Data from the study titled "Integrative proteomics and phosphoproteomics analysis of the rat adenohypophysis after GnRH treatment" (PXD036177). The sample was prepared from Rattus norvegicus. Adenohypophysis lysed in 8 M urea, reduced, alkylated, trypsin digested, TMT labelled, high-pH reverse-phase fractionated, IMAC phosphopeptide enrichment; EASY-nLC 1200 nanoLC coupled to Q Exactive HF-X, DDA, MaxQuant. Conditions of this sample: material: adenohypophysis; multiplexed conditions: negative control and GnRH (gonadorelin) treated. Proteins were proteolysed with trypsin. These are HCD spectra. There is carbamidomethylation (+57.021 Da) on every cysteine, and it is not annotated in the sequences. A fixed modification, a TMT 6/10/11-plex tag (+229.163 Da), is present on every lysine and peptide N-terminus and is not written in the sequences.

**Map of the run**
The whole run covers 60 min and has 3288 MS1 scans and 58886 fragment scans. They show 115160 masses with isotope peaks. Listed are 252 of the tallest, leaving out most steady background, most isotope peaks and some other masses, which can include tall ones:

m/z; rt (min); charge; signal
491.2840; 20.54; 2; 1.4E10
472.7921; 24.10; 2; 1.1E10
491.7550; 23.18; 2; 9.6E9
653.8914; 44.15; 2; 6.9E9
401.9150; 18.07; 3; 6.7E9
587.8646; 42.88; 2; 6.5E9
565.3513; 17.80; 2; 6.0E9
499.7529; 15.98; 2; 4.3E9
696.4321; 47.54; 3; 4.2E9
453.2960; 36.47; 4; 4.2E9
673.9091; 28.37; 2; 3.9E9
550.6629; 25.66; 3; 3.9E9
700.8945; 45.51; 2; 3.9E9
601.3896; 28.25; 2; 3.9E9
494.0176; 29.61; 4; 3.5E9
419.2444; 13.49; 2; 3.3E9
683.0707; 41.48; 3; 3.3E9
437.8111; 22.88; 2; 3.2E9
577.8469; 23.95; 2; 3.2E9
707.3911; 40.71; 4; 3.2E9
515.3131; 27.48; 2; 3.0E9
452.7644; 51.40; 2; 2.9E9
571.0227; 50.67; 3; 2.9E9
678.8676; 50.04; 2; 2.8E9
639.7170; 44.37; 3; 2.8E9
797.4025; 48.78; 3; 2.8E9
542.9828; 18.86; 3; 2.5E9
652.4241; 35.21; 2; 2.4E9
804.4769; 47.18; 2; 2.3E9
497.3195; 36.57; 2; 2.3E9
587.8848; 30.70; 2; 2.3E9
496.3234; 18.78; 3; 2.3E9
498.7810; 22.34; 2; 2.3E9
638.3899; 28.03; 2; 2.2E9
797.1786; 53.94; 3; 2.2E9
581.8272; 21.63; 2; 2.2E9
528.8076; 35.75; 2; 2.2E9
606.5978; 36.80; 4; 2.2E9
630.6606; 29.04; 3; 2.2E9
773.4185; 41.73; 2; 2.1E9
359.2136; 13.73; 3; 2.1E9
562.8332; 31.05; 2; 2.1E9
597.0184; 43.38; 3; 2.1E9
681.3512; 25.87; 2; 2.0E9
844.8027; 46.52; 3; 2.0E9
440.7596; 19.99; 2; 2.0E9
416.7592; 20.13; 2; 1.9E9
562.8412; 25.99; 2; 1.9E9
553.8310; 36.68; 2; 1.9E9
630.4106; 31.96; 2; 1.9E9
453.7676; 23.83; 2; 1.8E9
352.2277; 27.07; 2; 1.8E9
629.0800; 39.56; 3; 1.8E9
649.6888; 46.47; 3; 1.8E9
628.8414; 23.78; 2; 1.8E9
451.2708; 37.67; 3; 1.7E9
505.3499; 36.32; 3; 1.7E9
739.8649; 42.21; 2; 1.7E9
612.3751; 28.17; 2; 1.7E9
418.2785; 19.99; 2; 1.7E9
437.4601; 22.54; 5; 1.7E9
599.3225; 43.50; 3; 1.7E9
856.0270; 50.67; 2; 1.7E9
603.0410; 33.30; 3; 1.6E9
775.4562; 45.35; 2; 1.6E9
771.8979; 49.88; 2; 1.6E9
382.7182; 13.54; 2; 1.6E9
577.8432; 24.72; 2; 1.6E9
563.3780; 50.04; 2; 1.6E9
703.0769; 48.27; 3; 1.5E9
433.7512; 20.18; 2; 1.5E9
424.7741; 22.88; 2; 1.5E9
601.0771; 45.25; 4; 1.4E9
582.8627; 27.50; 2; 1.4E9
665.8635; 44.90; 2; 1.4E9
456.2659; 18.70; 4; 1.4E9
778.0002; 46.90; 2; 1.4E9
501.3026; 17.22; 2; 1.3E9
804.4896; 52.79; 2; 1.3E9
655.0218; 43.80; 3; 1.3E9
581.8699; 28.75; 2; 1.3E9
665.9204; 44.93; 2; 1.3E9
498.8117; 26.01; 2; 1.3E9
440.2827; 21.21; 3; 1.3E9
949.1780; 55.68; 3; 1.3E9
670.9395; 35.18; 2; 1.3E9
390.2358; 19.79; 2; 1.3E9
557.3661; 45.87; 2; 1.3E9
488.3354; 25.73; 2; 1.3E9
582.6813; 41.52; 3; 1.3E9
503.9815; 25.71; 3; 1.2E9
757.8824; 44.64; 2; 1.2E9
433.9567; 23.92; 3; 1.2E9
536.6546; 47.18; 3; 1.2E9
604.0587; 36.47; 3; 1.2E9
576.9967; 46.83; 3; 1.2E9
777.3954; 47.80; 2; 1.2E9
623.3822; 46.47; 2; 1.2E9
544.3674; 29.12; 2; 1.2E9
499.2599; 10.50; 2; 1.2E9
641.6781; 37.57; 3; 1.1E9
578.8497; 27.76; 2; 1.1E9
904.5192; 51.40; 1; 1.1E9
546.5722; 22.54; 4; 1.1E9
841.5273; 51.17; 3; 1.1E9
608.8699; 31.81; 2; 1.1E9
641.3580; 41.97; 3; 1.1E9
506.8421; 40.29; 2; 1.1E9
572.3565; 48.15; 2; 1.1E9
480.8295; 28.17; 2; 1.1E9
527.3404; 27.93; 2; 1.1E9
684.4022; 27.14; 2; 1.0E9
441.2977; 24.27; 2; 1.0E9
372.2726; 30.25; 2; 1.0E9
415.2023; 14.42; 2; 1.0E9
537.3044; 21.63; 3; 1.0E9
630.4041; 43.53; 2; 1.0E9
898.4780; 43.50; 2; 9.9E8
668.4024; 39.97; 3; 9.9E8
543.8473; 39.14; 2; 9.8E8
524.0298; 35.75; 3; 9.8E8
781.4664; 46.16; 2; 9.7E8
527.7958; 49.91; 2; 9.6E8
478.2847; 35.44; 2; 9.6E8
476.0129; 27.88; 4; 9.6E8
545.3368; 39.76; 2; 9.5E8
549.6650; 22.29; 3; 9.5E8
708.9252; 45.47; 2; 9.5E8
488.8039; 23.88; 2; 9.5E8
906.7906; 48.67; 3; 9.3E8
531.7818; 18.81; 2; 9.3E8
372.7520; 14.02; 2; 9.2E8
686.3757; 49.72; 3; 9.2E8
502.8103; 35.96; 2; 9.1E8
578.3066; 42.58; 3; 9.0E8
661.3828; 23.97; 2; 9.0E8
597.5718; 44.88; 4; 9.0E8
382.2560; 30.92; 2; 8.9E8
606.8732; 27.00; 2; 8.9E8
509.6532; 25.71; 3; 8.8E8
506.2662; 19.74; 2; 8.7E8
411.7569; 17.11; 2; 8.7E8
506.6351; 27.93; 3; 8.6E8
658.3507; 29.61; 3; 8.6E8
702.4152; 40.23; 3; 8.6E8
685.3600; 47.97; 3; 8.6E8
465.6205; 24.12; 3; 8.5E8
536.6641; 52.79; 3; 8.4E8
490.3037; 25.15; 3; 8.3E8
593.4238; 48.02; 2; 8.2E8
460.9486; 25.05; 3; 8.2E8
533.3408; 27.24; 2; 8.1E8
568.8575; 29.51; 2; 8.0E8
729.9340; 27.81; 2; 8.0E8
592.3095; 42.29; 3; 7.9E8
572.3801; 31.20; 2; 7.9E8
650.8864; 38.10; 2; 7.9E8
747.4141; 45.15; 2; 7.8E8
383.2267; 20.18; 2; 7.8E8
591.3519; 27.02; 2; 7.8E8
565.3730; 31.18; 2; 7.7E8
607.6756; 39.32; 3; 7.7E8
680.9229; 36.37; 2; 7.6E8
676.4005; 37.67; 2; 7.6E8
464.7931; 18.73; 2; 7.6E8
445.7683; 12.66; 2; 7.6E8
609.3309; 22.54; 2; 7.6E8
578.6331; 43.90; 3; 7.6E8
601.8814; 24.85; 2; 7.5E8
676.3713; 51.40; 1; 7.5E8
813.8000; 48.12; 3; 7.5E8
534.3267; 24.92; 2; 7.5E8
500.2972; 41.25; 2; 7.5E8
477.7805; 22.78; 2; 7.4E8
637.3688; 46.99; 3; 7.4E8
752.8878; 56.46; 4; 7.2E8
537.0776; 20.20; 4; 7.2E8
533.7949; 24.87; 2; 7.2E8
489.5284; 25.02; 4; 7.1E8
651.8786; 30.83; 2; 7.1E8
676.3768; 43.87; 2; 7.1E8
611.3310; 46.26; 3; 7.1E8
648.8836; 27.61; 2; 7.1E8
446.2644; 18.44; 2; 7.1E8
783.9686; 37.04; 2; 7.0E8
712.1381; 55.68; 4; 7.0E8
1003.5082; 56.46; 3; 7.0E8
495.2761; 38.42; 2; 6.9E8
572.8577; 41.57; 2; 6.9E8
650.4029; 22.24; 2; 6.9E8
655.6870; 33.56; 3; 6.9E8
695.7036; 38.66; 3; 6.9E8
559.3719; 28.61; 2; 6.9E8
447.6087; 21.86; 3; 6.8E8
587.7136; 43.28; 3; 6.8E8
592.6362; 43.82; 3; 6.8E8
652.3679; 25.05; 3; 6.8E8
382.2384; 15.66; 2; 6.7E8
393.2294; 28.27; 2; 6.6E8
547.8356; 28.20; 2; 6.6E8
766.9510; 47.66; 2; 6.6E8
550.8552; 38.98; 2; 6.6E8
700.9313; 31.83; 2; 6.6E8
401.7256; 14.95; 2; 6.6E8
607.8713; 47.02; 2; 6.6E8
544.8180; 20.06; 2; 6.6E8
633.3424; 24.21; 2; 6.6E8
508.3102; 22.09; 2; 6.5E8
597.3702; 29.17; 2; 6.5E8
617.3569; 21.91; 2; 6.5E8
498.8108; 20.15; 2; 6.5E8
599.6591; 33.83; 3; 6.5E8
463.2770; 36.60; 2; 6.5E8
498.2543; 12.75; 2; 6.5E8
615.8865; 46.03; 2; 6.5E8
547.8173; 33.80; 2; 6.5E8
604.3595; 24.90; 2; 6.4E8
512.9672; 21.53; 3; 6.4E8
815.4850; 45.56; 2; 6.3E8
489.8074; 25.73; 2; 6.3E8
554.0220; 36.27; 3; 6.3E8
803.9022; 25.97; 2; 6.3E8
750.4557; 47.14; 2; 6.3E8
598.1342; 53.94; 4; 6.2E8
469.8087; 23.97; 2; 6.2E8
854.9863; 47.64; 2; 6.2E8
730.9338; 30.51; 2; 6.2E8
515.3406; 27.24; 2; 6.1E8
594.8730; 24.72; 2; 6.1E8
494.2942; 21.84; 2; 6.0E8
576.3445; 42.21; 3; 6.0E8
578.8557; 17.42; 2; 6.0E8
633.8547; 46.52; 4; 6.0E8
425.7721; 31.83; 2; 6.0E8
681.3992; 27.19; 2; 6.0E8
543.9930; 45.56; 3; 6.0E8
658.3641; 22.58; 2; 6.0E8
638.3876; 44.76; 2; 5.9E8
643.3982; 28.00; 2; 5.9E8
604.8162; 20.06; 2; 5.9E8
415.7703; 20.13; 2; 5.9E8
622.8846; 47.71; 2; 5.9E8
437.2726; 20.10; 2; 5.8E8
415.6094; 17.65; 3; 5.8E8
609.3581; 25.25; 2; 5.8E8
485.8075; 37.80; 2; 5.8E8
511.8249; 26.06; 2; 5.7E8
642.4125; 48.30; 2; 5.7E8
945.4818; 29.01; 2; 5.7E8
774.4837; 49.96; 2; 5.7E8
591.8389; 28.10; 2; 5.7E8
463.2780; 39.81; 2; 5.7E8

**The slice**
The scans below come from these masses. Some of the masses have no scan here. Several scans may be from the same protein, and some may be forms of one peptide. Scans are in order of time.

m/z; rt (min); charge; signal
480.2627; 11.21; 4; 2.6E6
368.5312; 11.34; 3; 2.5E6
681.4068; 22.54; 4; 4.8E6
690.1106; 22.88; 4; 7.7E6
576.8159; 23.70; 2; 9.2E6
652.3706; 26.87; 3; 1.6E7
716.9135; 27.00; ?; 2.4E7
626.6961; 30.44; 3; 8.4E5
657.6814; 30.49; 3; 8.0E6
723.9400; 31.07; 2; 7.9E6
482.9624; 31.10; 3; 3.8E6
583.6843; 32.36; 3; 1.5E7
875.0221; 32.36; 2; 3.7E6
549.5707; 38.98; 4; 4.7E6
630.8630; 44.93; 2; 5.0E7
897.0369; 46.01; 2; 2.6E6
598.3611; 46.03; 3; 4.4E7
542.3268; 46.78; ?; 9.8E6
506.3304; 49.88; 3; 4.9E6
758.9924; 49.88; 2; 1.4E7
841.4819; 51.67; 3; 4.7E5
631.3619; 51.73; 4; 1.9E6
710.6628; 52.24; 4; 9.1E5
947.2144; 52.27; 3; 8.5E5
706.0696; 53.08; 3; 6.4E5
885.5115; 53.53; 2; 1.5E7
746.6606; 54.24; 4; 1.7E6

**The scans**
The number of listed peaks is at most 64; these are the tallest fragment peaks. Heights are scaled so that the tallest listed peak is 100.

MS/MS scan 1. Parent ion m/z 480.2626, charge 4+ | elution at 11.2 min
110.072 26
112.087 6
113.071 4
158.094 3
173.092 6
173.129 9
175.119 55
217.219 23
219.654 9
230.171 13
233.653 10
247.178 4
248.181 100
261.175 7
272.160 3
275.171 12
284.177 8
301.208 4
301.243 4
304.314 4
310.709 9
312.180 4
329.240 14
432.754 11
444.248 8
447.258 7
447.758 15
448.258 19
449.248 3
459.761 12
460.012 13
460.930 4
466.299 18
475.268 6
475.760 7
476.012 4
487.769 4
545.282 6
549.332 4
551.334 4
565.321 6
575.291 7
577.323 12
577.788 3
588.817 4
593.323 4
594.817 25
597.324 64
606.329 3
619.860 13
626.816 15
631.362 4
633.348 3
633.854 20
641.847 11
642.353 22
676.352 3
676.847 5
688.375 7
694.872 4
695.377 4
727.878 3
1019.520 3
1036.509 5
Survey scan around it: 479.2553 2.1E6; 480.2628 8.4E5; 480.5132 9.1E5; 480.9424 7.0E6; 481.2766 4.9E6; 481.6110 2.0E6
Best hit: VHTVVDRPQPM(+15.99)THR, firm
From: BAG family molecular chaperone regulator 3 (Bag3, A6IA08)
Ions assigned:
* 110.072 = Imm-H
* 112.087 = Imm-R-17
* 158.094 = y1-17
* 175.119 = y1
* 230.171 = cleaved tag
* 233.653 = b2^2
* 275.171 = b3-18^2
* 284.177 = b3^2
* 301.243 = a1
* 312.180 = y2
* 329.240 = b1
* 466.299 = b2
* 475.760 = p-18^4
* 476.012 = p-17^4
* 549.332 = b3-18
* 594.817 = y10-64^2
* 626.816 = y10^2
* 631.362 = b9^2
* 676.352 = y11^2

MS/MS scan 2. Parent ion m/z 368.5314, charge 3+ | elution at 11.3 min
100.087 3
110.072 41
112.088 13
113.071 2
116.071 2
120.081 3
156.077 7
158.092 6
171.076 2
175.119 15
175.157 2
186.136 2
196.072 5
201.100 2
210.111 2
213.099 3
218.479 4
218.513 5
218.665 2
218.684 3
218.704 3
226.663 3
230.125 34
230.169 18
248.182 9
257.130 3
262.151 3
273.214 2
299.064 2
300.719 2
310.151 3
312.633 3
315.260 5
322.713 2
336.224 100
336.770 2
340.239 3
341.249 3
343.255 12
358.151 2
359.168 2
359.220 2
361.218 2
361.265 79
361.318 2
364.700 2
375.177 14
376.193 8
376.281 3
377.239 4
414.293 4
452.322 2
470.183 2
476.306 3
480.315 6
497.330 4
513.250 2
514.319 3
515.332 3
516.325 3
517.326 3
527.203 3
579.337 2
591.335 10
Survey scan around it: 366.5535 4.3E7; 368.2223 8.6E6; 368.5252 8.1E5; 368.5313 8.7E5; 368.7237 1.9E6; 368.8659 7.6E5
Best hit: FVDHNSR, good
From: BAG family molecular chaperone regulator 3 (Bag3, A6IA08)
Ions assigned:
* 110.072 = Imm-H
* 112.088 = Imm-R-17
* 120.081 = Imm-F
* 158.092 = y1-17
* 175.119 = y1
* 230.169 = cleaved tag
* 257.130 = y4^2
* 262.151 = y2
* 359.168 = y3-17
* 364.700 = b4^2
* 376.193 = y3
* 377.239 = b1
* 476.306 = b2
* 513.250 = y4
* 591.335 = b3

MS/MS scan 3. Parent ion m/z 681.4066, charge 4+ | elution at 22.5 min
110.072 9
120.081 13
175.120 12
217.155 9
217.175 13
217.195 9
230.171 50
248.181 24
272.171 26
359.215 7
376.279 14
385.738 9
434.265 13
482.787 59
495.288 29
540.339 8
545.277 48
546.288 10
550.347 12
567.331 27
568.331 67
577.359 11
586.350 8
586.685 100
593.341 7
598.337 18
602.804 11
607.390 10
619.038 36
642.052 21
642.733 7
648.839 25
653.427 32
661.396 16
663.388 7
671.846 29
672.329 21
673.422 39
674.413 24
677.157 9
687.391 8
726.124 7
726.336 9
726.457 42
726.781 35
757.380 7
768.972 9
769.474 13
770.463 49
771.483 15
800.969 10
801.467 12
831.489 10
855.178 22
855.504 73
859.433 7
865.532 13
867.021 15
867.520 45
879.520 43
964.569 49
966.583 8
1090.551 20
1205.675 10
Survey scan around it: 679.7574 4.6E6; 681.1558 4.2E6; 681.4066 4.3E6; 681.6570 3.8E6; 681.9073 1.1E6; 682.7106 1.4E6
Best hit: EADSKPVSQKPPPPAEK isolated at M+1, firm
From: BAG family molecular chaperone regulator 3 (Bag3, A6IA08)
Ions assigned:
* 230.171 = cleaved tag
* 359.215 = b1
* 376.279 = y1
* 385.738 = y5^2
* 434.265 = y6^2
* 482.787 = y7^2
* 495.288 = b5^2
* 545.277 = b3
* 586.685 = b10^3
* 593.341 = b7^2
* 619.038 = b11^3
* 726.457 = y14^3
* 768.972 = y10^2
* 769.474 = internal PVSQK
* 770.463 = y5
* 867.021 = y12^2
* 867.520 = y6
* 879.520 = b10^2
* 964.569 = y7

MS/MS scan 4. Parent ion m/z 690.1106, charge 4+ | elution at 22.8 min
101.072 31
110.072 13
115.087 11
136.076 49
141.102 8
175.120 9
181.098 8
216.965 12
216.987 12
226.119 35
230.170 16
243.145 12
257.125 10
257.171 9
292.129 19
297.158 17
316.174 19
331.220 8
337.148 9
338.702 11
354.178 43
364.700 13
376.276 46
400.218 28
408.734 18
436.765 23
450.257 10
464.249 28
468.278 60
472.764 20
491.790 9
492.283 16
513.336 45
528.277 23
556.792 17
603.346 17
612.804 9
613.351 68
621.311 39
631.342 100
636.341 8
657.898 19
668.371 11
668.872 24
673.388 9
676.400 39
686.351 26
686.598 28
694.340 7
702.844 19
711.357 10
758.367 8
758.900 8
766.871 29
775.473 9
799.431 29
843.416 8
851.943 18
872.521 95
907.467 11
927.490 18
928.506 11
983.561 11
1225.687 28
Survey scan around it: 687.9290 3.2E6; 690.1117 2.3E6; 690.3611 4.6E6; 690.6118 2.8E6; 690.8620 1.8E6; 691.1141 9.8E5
Best hit: THYPAQQGEYQPQQPVYHK, firm
From: BAG family molecular chaperone regulator 3 (Bag3, A6IA08)
Ions assigned:
* 101.072 = Imm-Q
* 110.072 = Imm-H
* 136.076 = Imm-Y
* 226.119 = internal QP
* 230.170 = cleaved tag
* 257.125 = internal QQ
* 257.171 = y2^2
* 292.129 = internal YQ
* 297.158 = internal PAQ
* 316.174 = b3^2
* 331.220 = b1
* 338.702 = y3^2
* 354.178 = internal QPQ
* 364.700 = b4^2
* 376.276 = y1
* 400.218 = b5^2
* 436.765 = y5^2
* 464.249 = b6^2
* 468.278 = b2
* 492.283 = y6-17^2
* 513.336 = y2
* 528.277 = b7^2
* 556.792 = b8^2
* 603.346 = a3
* 612.804 = b9-17^2
* 613.351 = y8^2
* 621.311 = b9^2
* 631.342 = b3
* 668.872 = y9-17^2
* 676.400 = y3
* 702.844 = b10^2
* 758.367 = b11-17^2
* 766.871 = b11^2
* 775.473 = y4
* 799.431 = b5
* 851.943 = y12^2
* 872.521 = y5
* 907.467 = y13-17^2
* 927.490 = b6
* 983.561 = y6-17
* 1225.687 = y8

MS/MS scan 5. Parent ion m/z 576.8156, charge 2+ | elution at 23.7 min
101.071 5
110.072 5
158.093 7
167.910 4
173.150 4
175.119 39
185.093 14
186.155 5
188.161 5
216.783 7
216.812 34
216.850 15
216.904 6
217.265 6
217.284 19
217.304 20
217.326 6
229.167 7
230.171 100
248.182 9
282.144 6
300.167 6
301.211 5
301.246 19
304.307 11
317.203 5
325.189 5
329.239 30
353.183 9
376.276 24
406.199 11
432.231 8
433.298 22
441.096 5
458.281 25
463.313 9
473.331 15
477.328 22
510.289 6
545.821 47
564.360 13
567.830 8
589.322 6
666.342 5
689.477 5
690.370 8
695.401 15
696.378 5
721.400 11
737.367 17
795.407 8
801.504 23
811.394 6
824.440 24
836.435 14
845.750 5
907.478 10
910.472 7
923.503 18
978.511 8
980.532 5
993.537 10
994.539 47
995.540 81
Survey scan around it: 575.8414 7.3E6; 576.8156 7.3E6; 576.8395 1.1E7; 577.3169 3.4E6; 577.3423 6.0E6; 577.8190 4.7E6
Best hit: SDSFAVAAR, good
From: Protein Shroom2 (Shroom2, Q7TP36)
Ions assigned:
* 158.093 = y1-17
* 175.119 = y1
* 230.171 = cleaved tag
* 300.167 = y3-17
* 317.203 = b1
* 432.231 = b2
* 666.342 = b4
* 721.400 = y7
* 737.367 = b5
* 836.435 = b6
* 907.478 = b7
* 978.511 = b8

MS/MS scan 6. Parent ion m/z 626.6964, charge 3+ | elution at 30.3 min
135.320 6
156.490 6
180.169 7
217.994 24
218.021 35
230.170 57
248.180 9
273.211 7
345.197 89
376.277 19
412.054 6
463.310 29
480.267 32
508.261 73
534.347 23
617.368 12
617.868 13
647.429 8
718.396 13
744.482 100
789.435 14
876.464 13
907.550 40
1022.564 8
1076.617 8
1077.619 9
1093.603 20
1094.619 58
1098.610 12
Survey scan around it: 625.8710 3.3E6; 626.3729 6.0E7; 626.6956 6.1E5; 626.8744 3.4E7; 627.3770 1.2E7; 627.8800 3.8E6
Best hit: none found
Some peaks fit a peptide that may have been co-isolated: DYPLASK [z=2] - y1 376.277, y2 463.310, b2 508.261, y3 534.347, y4 647.429, b4 718.396, y5 744.482, b5 789.435, b6 876.464, y6 907.550

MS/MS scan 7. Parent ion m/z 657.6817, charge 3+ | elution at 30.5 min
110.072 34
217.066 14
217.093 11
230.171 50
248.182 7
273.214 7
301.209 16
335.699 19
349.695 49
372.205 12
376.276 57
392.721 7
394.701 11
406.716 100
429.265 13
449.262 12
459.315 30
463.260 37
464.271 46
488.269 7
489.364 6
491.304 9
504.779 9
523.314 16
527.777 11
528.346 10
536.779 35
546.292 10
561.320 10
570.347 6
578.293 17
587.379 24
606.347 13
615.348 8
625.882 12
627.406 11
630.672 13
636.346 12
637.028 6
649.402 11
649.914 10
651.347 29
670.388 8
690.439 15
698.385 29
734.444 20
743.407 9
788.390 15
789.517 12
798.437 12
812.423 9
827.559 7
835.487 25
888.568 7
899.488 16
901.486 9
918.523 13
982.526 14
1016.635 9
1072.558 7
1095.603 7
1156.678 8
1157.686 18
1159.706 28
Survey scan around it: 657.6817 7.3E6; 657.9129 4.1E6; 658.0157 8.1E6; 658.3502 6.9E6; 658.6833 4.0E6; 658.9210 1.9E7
Best hit: AYPHNLM(+15.99)TFQM(+15.99)K, firm
From: Translocating chain-associated membrane protein 1 (Tram1, Q5XI41)
Ions assigned:
* 110.072 = Imm-H
* 230.171 = cleaved tag
* 273.214 = a1
* 301.209 = b1
* 349.695 = b4^2
* 376.276 = y1
* 406.716 = b5^2
* 459.315 = y2-64
* 463.260 = b6^2
* 464.271 = b2
* 523.314 = y2
* 527.777 = b7-18^2
* 536.779 = b7^2
* 561.320 = b3
* 578.293 = b8-18^2
* 636.346 = p-64^3
* 670.388 = a4
* 698.385 = b4
* 734.444 = y4-64
* 798.437 = y4
* 812.423 = b5
* 835.487 = y5-64
* 899.488 = y5
* 982.526 = y6-64
* 1072.558 = b7
* 1095.603 = y7-64

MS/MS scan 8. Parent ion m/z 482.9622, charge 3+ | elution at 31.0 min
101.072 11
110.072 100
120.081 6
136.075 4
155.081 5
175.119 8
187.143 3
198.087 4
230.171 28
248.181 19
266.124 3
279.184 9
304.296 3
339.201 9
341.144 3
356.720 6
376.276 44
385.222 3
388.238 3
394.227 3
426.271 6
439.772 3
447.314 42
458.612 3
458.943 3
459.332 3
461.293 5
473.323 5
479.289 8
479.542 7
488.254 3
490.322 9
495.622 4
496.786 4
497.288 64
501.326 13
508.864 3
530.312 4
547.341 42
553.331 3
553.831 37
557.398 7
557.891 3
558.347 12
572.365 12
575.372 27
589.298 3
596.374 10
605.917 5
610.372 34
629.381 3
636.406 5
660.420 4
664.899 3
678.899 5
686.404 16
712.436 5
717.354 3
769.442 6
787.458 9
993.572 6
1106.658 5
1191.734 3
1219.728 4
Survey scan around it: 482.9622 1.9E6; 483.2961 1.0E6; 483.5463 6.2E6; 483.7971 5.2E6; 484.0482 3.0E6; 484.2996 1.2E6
Best hit: TGIANTLGNK, firm
From: Phosphatidylinositol 3,4,5-trisphosphate 5-phosphatase 2 (Inppl1, Q9WVR3) (or a close relative)
Ions assigned:
* 230.171 = cleaved tag
* 376.276 = y1
* 388.238 = b2
* 473.323 = a3
* 490.322 = y2
* 501.326 = b3
* 530.312 = y8^2
* 547.341 = y3
* 572.365 = b4
* 660.420 = y4
* 686.404 = b5
* 769.442 = b6-18
* 787.458 = b6
Likely co-fragmented peptide: GRPLPQDLLHQAK [z=4] - y2 447.314, y3 575.372, y4 712.436, b7 993.572, b8 1106.658

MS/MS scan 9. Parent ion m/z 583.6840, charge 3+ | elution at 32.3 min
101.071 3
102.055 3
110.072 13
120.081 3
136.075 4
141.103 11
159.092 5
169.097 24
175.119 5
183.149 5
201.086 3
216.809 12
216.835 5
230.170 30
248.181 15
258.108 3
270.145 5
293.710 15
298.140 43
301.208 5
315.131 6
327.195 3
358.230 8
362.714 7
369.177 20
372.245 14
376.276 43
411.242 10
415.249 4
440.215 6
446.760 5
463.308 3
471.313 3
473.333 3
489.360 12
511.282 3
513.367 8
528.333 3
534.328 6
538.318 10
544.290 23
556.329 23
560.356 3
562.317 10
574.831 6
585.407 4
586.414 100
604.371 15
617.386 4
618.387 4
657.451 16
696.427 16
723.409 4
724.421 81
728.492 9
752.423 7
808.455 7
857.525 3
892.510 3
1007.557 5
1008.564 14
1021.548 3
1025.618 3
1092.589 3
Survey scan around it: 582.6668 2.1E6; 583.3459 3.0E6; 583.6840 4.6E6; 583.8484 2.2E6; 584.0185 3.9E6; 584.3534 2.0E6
Best hit: AAPSPAPAEAAPLK, firm
From: a variant or close relative of BAG family molecular chaperone regulator 3 (Bag3, A6IA08)
Ions assigned:
* 102.055 = Imm-E
* 141.103 = internal AP-28
* 169.097 = internal AP
* 201.086 = internal AE
* 230.170 = cleaved tag
* 293.710 = y3^2
* 298.140 = internal PAE
* 301.208 = b1
* 369.177 = internal APAE
* 372.245 = b2
* 376.276 = y1
* 440.215 = internal PAEAA
* 489.360 = y2
* 528.333 = a4
* 538.318 = b4-18
* 556.329 = b4
* 586.414 = y3
* 657.451 = y4
* 696.427 = a6
* 724.421 = b6
* 728.492 = y5
* 857.525 = y6
* 892.510 = b8
* 1021.548 = b9
* 1025.618 = y8
* 1092.589 = b10

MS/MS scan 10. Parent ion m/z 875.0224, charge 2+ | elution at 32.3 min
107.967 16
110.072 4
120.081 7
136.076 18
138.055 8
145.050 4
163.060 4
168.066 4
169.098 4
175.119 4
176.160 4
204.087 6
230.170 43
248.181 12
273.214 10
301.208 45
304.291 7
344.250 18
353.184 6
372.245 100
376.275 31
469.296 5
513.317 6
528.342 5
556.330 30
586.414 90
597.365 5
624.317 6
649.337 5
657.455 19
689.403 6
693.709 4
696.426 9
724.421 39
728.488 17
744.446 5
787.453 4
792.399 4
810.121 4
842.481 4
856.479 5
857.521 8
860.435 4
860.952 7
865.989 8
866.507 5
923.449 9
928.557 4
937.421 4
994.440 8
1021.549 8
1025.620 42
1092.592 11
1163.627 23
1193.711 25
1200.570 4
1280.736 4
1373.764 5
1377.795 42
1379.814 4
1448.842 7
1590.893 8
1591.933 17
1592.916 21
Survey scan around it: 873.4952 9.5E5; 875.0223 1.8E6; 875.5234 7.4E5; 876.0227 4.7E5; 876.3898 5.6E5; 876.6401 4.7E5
The same neutral mass as scan 9, at another charge and at about the same time. Recurring here: scan 9's b9, b10, y1, y3, y4, y5, y6 and y8.
Best hit: AAPSPAPAEAAPLK, firm
From: a variant or close relative of BAG family molecular chaperone regulator 3 (Bag3, A6IA08)
Ions assigned:
* 169.098 = internal AP
* 230.170 = cleaved tag
* 273.214 = a1
* 301.208 = b1
* 344.250 = a2
* 353.184 = internal APSP
* 372.245 = b2
* 376.275 = y1
* 469.296 = b3
* 513.317 = y8^2
* 556.330 = b4
* 586.414 = y3
* 597.365 = y10^2
* 657.455 = y4
* 689.403 = y12^2
* 696.426 = a6
* 724.421 = b6
* 728.488 = y5
* 857.521 = y6
* 866.507 = p-17^2
* 928.557 = y7
* 1021.549 = b9
* 1025.620 = y8
* 1092.592 = b10
* 1163.627 = b11
* 1193.711 = y10
* 1280.736 = y11
* 1373.764 = b13
* 1377.795 = y12
* 1448.842 = y13

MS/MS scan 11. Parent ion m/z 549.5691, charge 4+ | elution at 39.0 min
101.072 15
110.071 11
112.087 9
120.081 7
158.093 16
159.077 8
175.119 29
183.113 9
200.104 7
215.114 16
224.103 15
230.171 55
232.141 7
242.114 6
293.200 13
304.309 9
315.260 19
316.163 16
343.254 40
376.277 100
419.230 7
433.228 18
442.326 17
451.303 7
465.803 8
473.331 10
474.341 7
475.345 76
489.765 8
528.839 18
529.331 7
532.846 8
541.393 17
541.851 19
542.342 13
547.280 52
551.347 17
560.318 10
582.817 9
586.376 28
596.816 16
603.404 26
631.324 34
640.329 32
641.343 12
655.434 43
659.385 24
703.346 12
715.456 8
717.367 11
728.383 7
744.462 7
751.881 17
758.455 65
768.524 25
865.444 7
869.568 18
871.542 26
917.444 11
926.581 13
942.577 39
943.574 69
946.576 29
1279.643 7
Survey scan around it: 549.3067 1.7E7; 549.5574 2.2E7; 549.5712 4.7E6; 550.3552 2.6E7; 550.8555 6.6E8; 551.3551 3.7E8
Best hit: DAASEVDLTAYKPK, tentative
From: ESF1 homolog (Esf1, Q76MT4), if the peptide is right
Ions assigned:
* 230.171 = cleaved tag
* 376.277 = y1
* 473.331 = y2
* 532.846 = y5^2
* 703.346 = b5
* 917.444 = b7

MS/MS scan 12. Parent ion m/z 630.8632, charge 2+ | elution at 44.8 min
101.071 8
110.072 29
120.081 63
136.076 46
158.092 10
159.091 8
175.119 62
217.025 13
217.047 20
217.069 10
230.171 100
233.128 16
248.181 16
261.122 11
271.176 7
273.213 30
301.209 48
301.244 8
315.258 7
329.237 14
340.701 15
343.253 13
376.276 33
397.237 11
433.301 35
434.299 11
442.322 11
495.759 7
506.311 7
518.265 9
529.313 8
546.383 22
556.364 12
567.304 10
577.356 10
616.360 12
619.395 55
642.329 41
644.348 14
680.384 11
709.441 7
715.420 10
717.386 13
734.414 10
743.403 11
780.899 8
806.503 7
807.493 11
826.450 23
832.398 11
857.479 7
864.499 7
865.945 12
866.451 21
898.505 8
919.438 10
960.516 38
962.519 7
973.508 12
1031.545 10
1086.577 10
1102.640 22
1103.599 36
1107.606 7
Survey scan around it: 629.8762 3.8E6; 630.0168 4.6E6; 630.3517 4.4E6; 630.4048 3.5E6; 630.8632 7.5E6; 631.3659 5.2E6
Best hit: APEDLAFLR, firm
From: Mannosyl-oligosaccharide glucosidase (Mogs, O88941)
Ions assigned:
* 120.081 = Imm-F
* 158.092 = y1-17
* 175.119 = y1
* 230.171 = cleaved tag
* 271.176 = y2-17
* 273.213 = a1
* 301.209 = b1
* 506.311 = y4
* 619.395 = y5
* 642.329 = b4
* 717.386 = y6-17
* 734.414 = y6
* 826.450 = b6
* 960.516 = y8
* 973.508 = b7
Likely co-fragmented peptide: GIMGEDSYPYIGK [z=3] - y1 376.276, y2 433.301, y3 546.383, y4 709.441, y5 806.503, b7 919.438

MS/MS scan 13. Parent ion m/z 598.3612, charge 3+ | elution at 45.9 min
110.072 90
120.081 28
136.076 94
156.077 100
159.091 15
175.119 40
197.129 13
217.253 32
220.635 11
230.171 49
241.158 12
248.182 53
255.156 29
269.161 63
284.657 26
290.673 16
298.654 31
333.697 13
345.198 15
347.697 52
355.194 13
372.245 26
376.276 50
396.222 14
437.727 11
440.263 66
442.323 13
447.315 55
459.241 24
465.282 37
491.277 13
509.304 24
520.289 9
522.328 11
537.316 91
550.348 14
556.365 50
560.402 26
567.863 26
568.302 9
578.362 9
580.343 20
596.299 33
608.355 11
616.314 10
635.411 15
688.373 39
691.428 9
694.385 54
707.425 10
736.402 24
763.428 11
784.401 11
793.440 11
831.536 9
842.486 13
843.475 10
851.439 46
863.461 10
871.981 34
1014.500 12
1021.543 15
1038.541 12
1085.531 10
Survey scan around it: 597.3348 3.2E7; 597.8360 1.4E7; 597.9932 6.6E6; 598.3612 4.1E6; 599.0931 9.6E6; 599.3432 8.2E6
Best hit: AAHANPPTLLLPVIH, firm
From: Mannosyl-oligosaccharide glucosidase (Mogs, O88941)
Ions assigned:
* 110.072 = Imm-H
* 156.077 = y1
* 230.171 = cleaved tag
* 255.156 = b3^2
* 269.161 = y2
* 290.673 = b4^2
* 347.697 = b5^2
* 372.245 = b2
* 396.222 = b6^2
* 465.282 = y4
* 509.304 = b3
* 522.328 = internal PPTLL
* 550.348 = y10^2
* 578.362 = y5
* 580.343 = b4
* 608.355 = b10^2
* 635.411 = internal PPTLLL
* 694.385 = b5

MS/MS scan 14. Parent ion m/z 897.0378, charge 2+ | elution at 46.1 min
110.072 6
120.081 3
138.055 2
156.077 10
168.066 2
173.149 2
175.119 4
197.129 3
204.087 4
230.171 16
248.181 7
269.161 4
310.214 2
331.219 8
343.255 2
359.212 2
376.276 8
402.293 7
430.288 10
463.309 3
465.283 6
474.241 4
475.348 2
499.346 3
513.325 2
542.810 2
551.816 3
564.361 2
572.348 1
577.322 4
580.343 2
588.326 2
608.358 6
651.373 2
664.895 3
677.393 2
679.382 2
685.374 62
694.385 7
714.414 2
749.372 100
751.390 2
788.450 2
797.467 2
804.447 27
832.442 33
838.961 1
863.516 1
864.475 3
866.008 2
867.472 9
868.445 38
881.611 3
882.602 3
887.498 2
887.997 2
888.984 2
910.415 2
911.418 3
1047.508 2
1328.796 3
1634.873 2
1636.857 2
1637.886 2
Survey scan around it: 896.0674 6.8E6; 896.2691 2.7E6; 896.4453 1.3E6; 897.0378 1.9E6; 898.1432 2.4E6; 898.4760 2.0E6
The same neutral mass as scan 13, at another charge and at about the same time. Recurring here: scan 13's b4, b5, b10^2, y1, y2 and y4.
Best hit: AAHANPPTLLLPVIH, fair
From: Mannosyl-oligosaccharide glucosidase (Mogs, O88941), if the peptide is right
Ions assigned:
* 110.072 = Imm-H
* 156.077 = y1
* 230.171 = cleaved tag
* 269.161 = y2
* 465.283 = y4
* 542.810 = b9-18^2
* 551.816 = b9^2
* 580.343 = b4
* 608.358 = b10^2
* 664.895 = b11^2
* 694.385 = b5
* 1328.796 = b11

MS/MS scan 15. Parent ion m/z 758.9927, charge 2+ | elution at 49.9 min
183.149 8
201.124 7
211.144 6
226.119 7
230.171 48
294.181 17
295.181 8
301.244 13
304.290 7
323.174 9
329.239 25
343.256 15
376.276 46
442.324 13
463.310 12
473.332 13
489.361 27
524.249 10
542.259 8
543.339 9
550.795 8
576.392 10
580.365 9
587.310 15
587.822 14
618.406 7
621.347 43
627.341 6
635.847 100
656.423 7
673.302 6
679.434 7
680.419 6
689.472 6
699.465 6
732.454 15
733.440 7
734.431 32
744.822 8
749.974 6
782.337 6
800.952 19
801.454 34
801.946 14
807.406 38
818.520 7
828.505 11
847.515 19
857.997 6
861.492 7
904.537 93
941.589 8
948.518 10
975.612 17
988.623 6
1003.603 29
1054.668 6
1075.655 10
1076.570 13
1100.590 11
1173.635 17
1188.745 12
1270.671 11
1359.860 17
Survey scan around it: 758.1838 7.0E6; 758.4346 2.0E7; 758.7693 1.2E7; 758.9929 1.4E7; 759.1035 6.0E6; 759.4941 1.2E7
Best hit: VLSGLEILSK, firm
From: Phosphatidylinositol 3,4,5-trisphosphate 5-phosphatase 2 (Inppl1, Q9WVR3)
Ions assigned:
* 230.171 = cleaved tag
* 301.244 = a1
* 329.239 = b1
* 376.276 = y1
* 442.324 = b2
* 463.310 = y2
* 576.392 = y3
* 689.472 = y4
* 699.465 = b5
* 818.520 = y5
* 828.505 = b6
* 941.589 = b7
* 988.623 = y7
* 1054.668 = b8
* 1075.655 = y8
* 1188.745 = y9

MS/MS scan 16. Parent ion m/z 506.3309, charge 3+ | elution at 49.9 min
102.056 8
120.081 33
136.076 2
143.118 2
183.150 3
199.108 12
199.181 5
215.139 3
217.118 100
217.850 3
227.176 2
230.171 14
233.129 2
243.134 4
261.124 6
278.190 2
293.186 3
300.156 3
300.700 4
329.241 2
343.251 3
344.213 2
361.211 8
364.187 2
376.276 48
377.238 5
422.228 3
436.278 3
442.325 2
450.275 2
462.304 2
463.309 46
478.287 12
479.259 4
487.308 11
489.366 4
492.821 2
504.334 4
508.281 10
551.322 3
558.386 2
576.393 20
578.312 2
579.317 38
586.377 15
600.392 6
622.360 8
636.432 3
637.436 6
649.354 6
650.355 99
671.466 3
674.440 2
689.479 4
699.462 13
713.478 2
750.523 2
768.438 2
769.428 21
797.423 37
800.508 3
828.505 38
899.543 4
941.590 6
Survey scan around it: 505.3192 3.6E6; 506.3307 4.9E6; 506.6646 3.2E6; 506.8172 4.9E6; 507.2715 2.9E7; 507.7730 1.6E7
Same neutral mass as scan 15, at another charge and at about the same time. Shared peaks include that scan's b2, b5, b6, b7, y1, y2, y3 and y4.
Best hit: VLSGLEILSK, firm
From: Phosphatidylinositol 3,4,5-trisphosphate 5-phosphatase 2 (Inppl1, Q9WVR3)
Ions assigned:
* 102.056 = Imm-E
* 230.171 = cleaved tag
* 300.156 = internal GLE
* 329.241 = b1
* 376.276 = y1
* 442.325 = b2
* 463.309 = y2
* 558.386 = y3-18
* 576.393 = y3
* 586.377 = b4
* 671.466 = y4-18
* 689.479 = y4
* 699.462 = b5
* 800.508 = y5-18
* 828.505 = b6
* 941.590 = b7

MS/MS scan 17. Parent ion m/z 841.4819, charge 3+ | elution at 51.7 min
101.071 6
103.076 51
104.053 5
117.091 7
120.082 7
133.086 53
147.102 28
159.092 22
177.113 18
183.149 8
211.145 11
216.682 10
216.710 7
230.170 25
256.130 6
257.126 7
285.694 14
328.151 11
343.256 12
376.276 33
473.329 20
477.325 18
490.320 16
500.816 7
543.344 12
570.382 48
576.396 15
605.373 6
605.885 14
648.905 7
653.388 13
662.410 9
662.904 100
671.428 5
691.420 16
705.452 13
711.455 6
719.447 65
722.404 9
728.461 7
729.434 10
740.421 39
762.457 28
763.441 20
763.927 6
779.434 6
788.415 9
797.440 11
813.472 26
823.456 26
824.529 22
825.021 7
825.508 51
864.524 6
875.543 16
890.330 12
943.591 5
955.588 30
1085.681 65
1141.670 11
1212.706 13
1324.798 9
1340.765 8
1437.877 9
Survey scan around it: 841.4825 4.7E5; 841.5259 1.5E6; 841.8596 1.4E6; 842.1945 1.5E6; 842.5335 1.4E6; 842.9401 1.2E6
Best hit: PLLTGLMWAQQGATPGTPPK, firm
From: Mannosyl-oligosaccharide glucosidase (Mogs, O88941)
Ions assigned:
* 101.071 = Imm-Q
* 104.053 = Imm-M
* 159.092 = Imm-W
* 230.170 = cleaved tag
* 256.130 = internal TPG
* 257.126 = internal QGA
* 285.694 = y3^2
* 376.276 = y1
* 473.329 = y2
* 570.382 = y3
* 671.428 = y4
* 711.455 = b5
* 728.461 = y5
* 825.508 = y6
* 955.588 = b7
* 1141.670 = b8
* 1212.706 = b9
* 1340.765 = b10

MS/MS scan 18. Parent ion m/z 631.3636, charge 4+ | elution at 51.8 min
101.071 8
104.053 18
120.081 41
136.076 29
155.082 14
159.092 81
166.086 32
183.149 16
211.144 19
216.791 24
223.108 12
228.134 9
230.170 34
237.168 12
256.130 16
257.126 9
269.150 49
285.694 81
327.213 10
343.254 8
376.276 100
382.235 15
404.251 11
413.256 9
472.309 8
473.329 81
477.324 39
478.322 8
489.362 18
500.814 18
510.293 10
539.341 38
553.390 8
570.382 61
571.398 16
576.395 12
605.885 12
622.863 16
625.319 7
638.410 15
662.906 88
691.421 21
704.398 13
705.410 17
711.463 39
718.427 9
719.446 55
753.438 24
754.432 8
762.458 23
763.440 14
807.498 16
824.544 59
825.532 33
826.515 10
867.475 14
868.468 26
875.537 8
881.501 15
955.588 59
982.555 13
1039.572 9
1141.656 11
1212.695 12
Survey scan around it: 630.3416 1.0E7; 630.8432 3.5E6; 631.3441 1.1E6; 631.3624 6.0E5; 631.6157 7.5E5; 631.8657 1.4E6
The same neutral mass as scan 17, in a different charge state and at about the same time. Shared peaks include scan 17's b5, b7, b8, b9, y1, y2, y3 and y3^2.
Best hit: PLLTGLMWAQQGATPGTPPK, firm
From: Mannosyl-oligosaccharide glucosidase (Mogs, O88941)
Ions assigned:
* 101.071 = Imm-Q
* 104.053 = Imm-M
* 155.082 = internal PG
* 159.092 = Imm-W
* 230.170 = cleaved tag
* 237.168 = y2^2
* 256.130 = internal TPG
* 257.126 = internal QQ
* 285.694 = y3^2
* 327.213 = y4-18^2
* 376.276 = y1
* 404.251 = y6-18^2
* 413.256 = y6^2
* 473.329 = y2
* 553.390 = b3
* 570.382 = y3
* 711.463 = b5
* 807.498 = y6-18
* 824.544 = b6
* 955.588 = b7
* 1141.656 = b8
* 1212.695 = b9

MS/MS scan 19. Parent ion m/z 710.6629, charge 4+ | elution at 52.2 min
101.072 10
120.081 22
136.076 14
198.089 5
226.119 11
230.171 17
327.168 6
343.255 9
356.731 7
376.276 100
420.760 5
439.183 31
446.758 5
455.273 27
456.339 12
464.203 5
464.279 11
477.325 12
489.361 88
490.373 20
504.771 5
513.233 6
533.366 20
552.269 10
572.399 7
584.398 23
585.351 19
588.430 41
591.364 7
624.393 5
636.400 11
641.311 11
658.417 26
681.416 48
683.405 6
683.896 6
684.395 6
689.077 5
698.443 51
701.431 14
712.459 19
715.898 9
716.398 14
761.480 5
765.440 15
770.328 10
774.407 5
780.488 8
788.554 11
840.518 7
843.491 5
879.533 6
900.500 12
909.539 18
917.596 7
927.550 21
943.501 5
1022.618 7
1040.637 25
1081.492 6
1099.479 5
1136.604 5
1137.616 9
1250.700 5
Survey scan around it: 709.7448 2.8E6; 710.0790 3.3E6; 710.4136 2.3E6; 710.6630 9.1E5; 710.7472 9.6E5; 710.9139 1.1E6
Best hit: LLQQQSLPQTGEQELESLVLK, firm
From: Phosphatidylinositol 3,4,5-trisphosphate 5-phosphatase 2 (Inppl1, Q9WVR3)
Ions assigned:
* 101.072 = Imm-Q
* 226.119 = internal PQ
* 230.171 = cleaved tag
* 327.168 = internal PQT
* 343.255 = b1
* 376.276 = y1
* 456.339 = b2
* 489.361 = y2
* 513.233 = internal PQTGE
* 584.398 = b3
* 588.430 = y3
* 712.459 = b4
* 788.554 = y5
* 840.518 = b5
* 900.500 = y14^2
* 909.539 = b6-18
* 917.596 = y6
* 927.550 = b6
* 1022.618 = b7-18
* 1040.637 = b7

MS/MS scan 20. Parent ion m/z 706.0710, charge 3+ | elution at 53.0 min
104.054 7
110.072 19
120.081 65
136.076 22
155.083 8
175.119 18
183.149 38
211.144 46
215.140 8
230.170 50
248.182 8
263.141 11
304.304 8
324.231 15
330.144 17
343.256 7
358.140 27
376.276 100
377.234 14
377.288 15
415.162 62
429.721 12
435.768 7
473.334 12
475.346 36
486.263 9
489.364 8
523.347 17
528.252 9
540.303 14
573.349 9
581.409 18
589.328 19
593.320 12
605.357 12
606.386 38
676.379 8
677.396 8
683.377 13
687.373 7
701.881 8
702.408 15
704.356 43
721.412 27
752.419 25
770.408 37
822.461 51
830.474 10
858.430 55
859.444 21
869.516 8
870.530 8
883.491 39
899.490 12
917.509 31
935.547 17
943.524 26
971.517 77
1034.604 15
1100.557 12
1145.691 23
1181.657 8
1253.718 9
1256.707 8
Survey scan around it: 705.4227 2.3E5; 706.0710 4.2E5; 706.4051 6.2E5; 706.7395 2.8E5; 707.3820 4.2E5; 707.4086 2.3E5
Best hit: WSSNPGLPLLTDMVK, firm
From: Mannosyl-oligosaccharide glucosidase (Mogs, O88941)
Ions assigned:
* 104.054 = Imm-M
* 230.170 = cleaved tag
* 324.231 = internal LPL
* 376.276 = y1
* 475.346 = y2
* 540.303 = internal PLLTD
* 573.349 = y8^2
* 606.386 = y3
* 704.356 = b4
* 721.412 = y4
* 822.461 = y5
* 858.430 = b6
* 935.547 = y6
* 943.524 = a7
* 971.517 = b7
* 1145.691 = y8
* 1181.657 = b9

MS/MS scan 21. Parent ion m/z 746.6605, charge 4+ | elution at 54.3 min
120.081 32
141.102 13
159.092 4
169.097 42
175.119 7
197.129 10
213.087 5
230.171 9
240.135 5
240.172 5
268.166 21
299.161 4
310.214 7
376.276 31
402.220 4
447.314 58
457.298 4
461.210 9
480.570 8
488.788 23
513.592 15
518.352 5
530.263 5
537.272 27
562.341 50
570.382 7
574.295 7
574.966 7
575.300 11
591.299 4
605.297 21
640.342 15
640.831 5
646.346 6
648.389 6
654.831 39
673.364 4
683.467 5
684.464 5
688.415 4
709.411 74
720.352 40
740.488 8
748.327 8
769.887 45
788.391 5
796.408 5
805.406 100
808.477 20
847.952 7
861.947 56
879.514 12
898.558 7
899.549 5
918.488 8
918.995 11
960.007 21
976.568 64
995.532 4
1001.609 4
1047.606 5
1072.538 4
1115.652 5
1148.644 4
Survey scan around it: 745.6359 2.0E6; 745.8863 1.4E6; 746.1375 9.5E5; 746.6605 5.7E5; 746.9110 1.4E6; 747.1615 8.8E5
Best hit: GDLSGHFEHVMVALITAPAVFDAK, firm
From: Annexin A3 (Anxa3, P14669)
Ions assigned:
* 120.081 = Imm-F
* 141.102 = internal AP-28
* 169.097 = internal AP
* 230.171 = cleaved tag
* 240.135 = internal APA
* 268.166 = internal PAV
* 376.276 = y1
* 402.220 = b2
* 447.314 = y2
* 480.570 = b11^3
* 488.788 = y7^2
* 513.592 = b12^3
* 530.263 = internal PAVFD
* 537.272 = b13^3
* 562.341 = y3
* 574.966 = b14^3
* 575.300 = b14^3 iso1
* 605.297 = b9^2
* 646.346 = b16^3
* 654.831 = b10^2
* 709.411 = y4
* 720.352 = b11^2
* 769.887 = b12^2
* 805.406 = b13^2
* 808.477 = y5
* 861.947 = b14^2
* 879.514 = y6
* 918.488 = b15^2
* 918.995 = b15^2 iso1
* 960.007 = b16-18^2
* 976.568 = y7
* 995.532 = b17-18^2
* 1047.606 = y8
* 1072.538 = b8
* 1148.644 = y9

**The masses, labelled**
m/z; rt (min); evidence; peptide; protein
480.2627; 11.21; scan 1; VHTVVDRPQPM(+15.99)THR; Bag3
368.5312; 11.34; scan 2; FVDHNSR; Bag3
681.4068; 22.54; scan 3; EADSKPVSQKPPPPAEK isolated at M+1; Bag3
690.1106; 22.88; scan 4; THYPAQQGEYQPQQPVYHK; Bag3
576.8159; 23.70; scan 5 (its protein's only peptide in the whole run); SDSFAVAAR; Shroom2 (rests on one peptide)
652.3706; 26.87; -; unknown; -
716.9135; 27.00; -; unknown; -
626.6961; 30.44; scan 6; unknown; -
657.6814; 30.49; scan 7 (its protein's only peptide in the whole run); AYPHNLM(+15.99)TFQM(+15.99)K; Tram1 (rests on one peptide)
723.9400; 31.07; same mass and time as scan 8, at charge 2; TGIANTLGNK; Inppl1 (or a close relative)
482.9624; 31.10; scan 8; TGIANTLGNK; Inppl1 (or a close relative)
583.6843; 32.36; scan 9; AAPSPAPAEAAPLK; a variant or close relative of Bag3
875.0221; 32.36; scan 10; AAPSPAPAEAAPLK; a variant or close relative of Bag3
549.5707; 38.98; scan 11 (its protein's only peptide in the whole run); DAASEVDLTAYKPK (uncertain); Esf1, if the peptide is right (rests on one peptide)
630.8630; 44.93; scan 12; APEDLAFLR; Mogs
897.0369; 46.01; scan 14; AAHANPPTLLLPVIH (uncertain); Mogs, if the peptide is right
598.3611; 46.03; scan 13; AAHANPPTLLLPVIH; Mogs
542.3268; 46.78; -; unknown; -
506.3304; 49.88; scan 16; VLSGLEILSK; Inppl1
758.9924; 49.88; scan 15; VLSGLEILSK; Inppl1
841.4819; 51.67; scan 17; PLLTGLMWAQQGATPGTPPK; Mogs
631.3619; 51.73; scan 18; PLLTGLMWAQQGATPGTPPK; Mogs
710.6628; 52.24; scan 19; LLQQQSLPQTGEQELESLVLK; Inppl1
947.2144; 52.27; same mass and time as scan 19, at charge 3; LLQQQSLPQTGEQELESLVLK; Inppl1
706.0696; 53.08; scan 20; WSSNPGLPLLTDMVK; Mogs
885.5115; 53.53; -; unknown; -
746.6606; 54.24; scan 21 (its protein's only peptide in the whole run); GDLSGHFEHVMVALITAPAVFDAK; Anxa3 (rests on one peptide)

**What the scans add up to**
- Scans 1, 2, 3, 4, 9 and 10: 5 peptides of BAG family molecular chaperone regulator 3 (Bag3, A6IA08) or of its close relatives.
- Scans 8, 15, 16 and 19: 3 peptides of Phosphatidylinositol 3,4,5-trisphosphate 5-phosphatase 2 (Inppl1, Q9WVR3). These scans cover residues 225-234, 247-267 and 533-542 of its 1257 residues. 1 of the peptides could also come from a close relative.
- Scans 12, 13, 17, 18 and 20: 4 peptides of Mannosyl-oligosaccharide glucosidase (Mogs, O88941). These scans cover residues 112-131, 263-277, 504-518 and 524-532 of its 834 residues. Scan 14 may belong here too.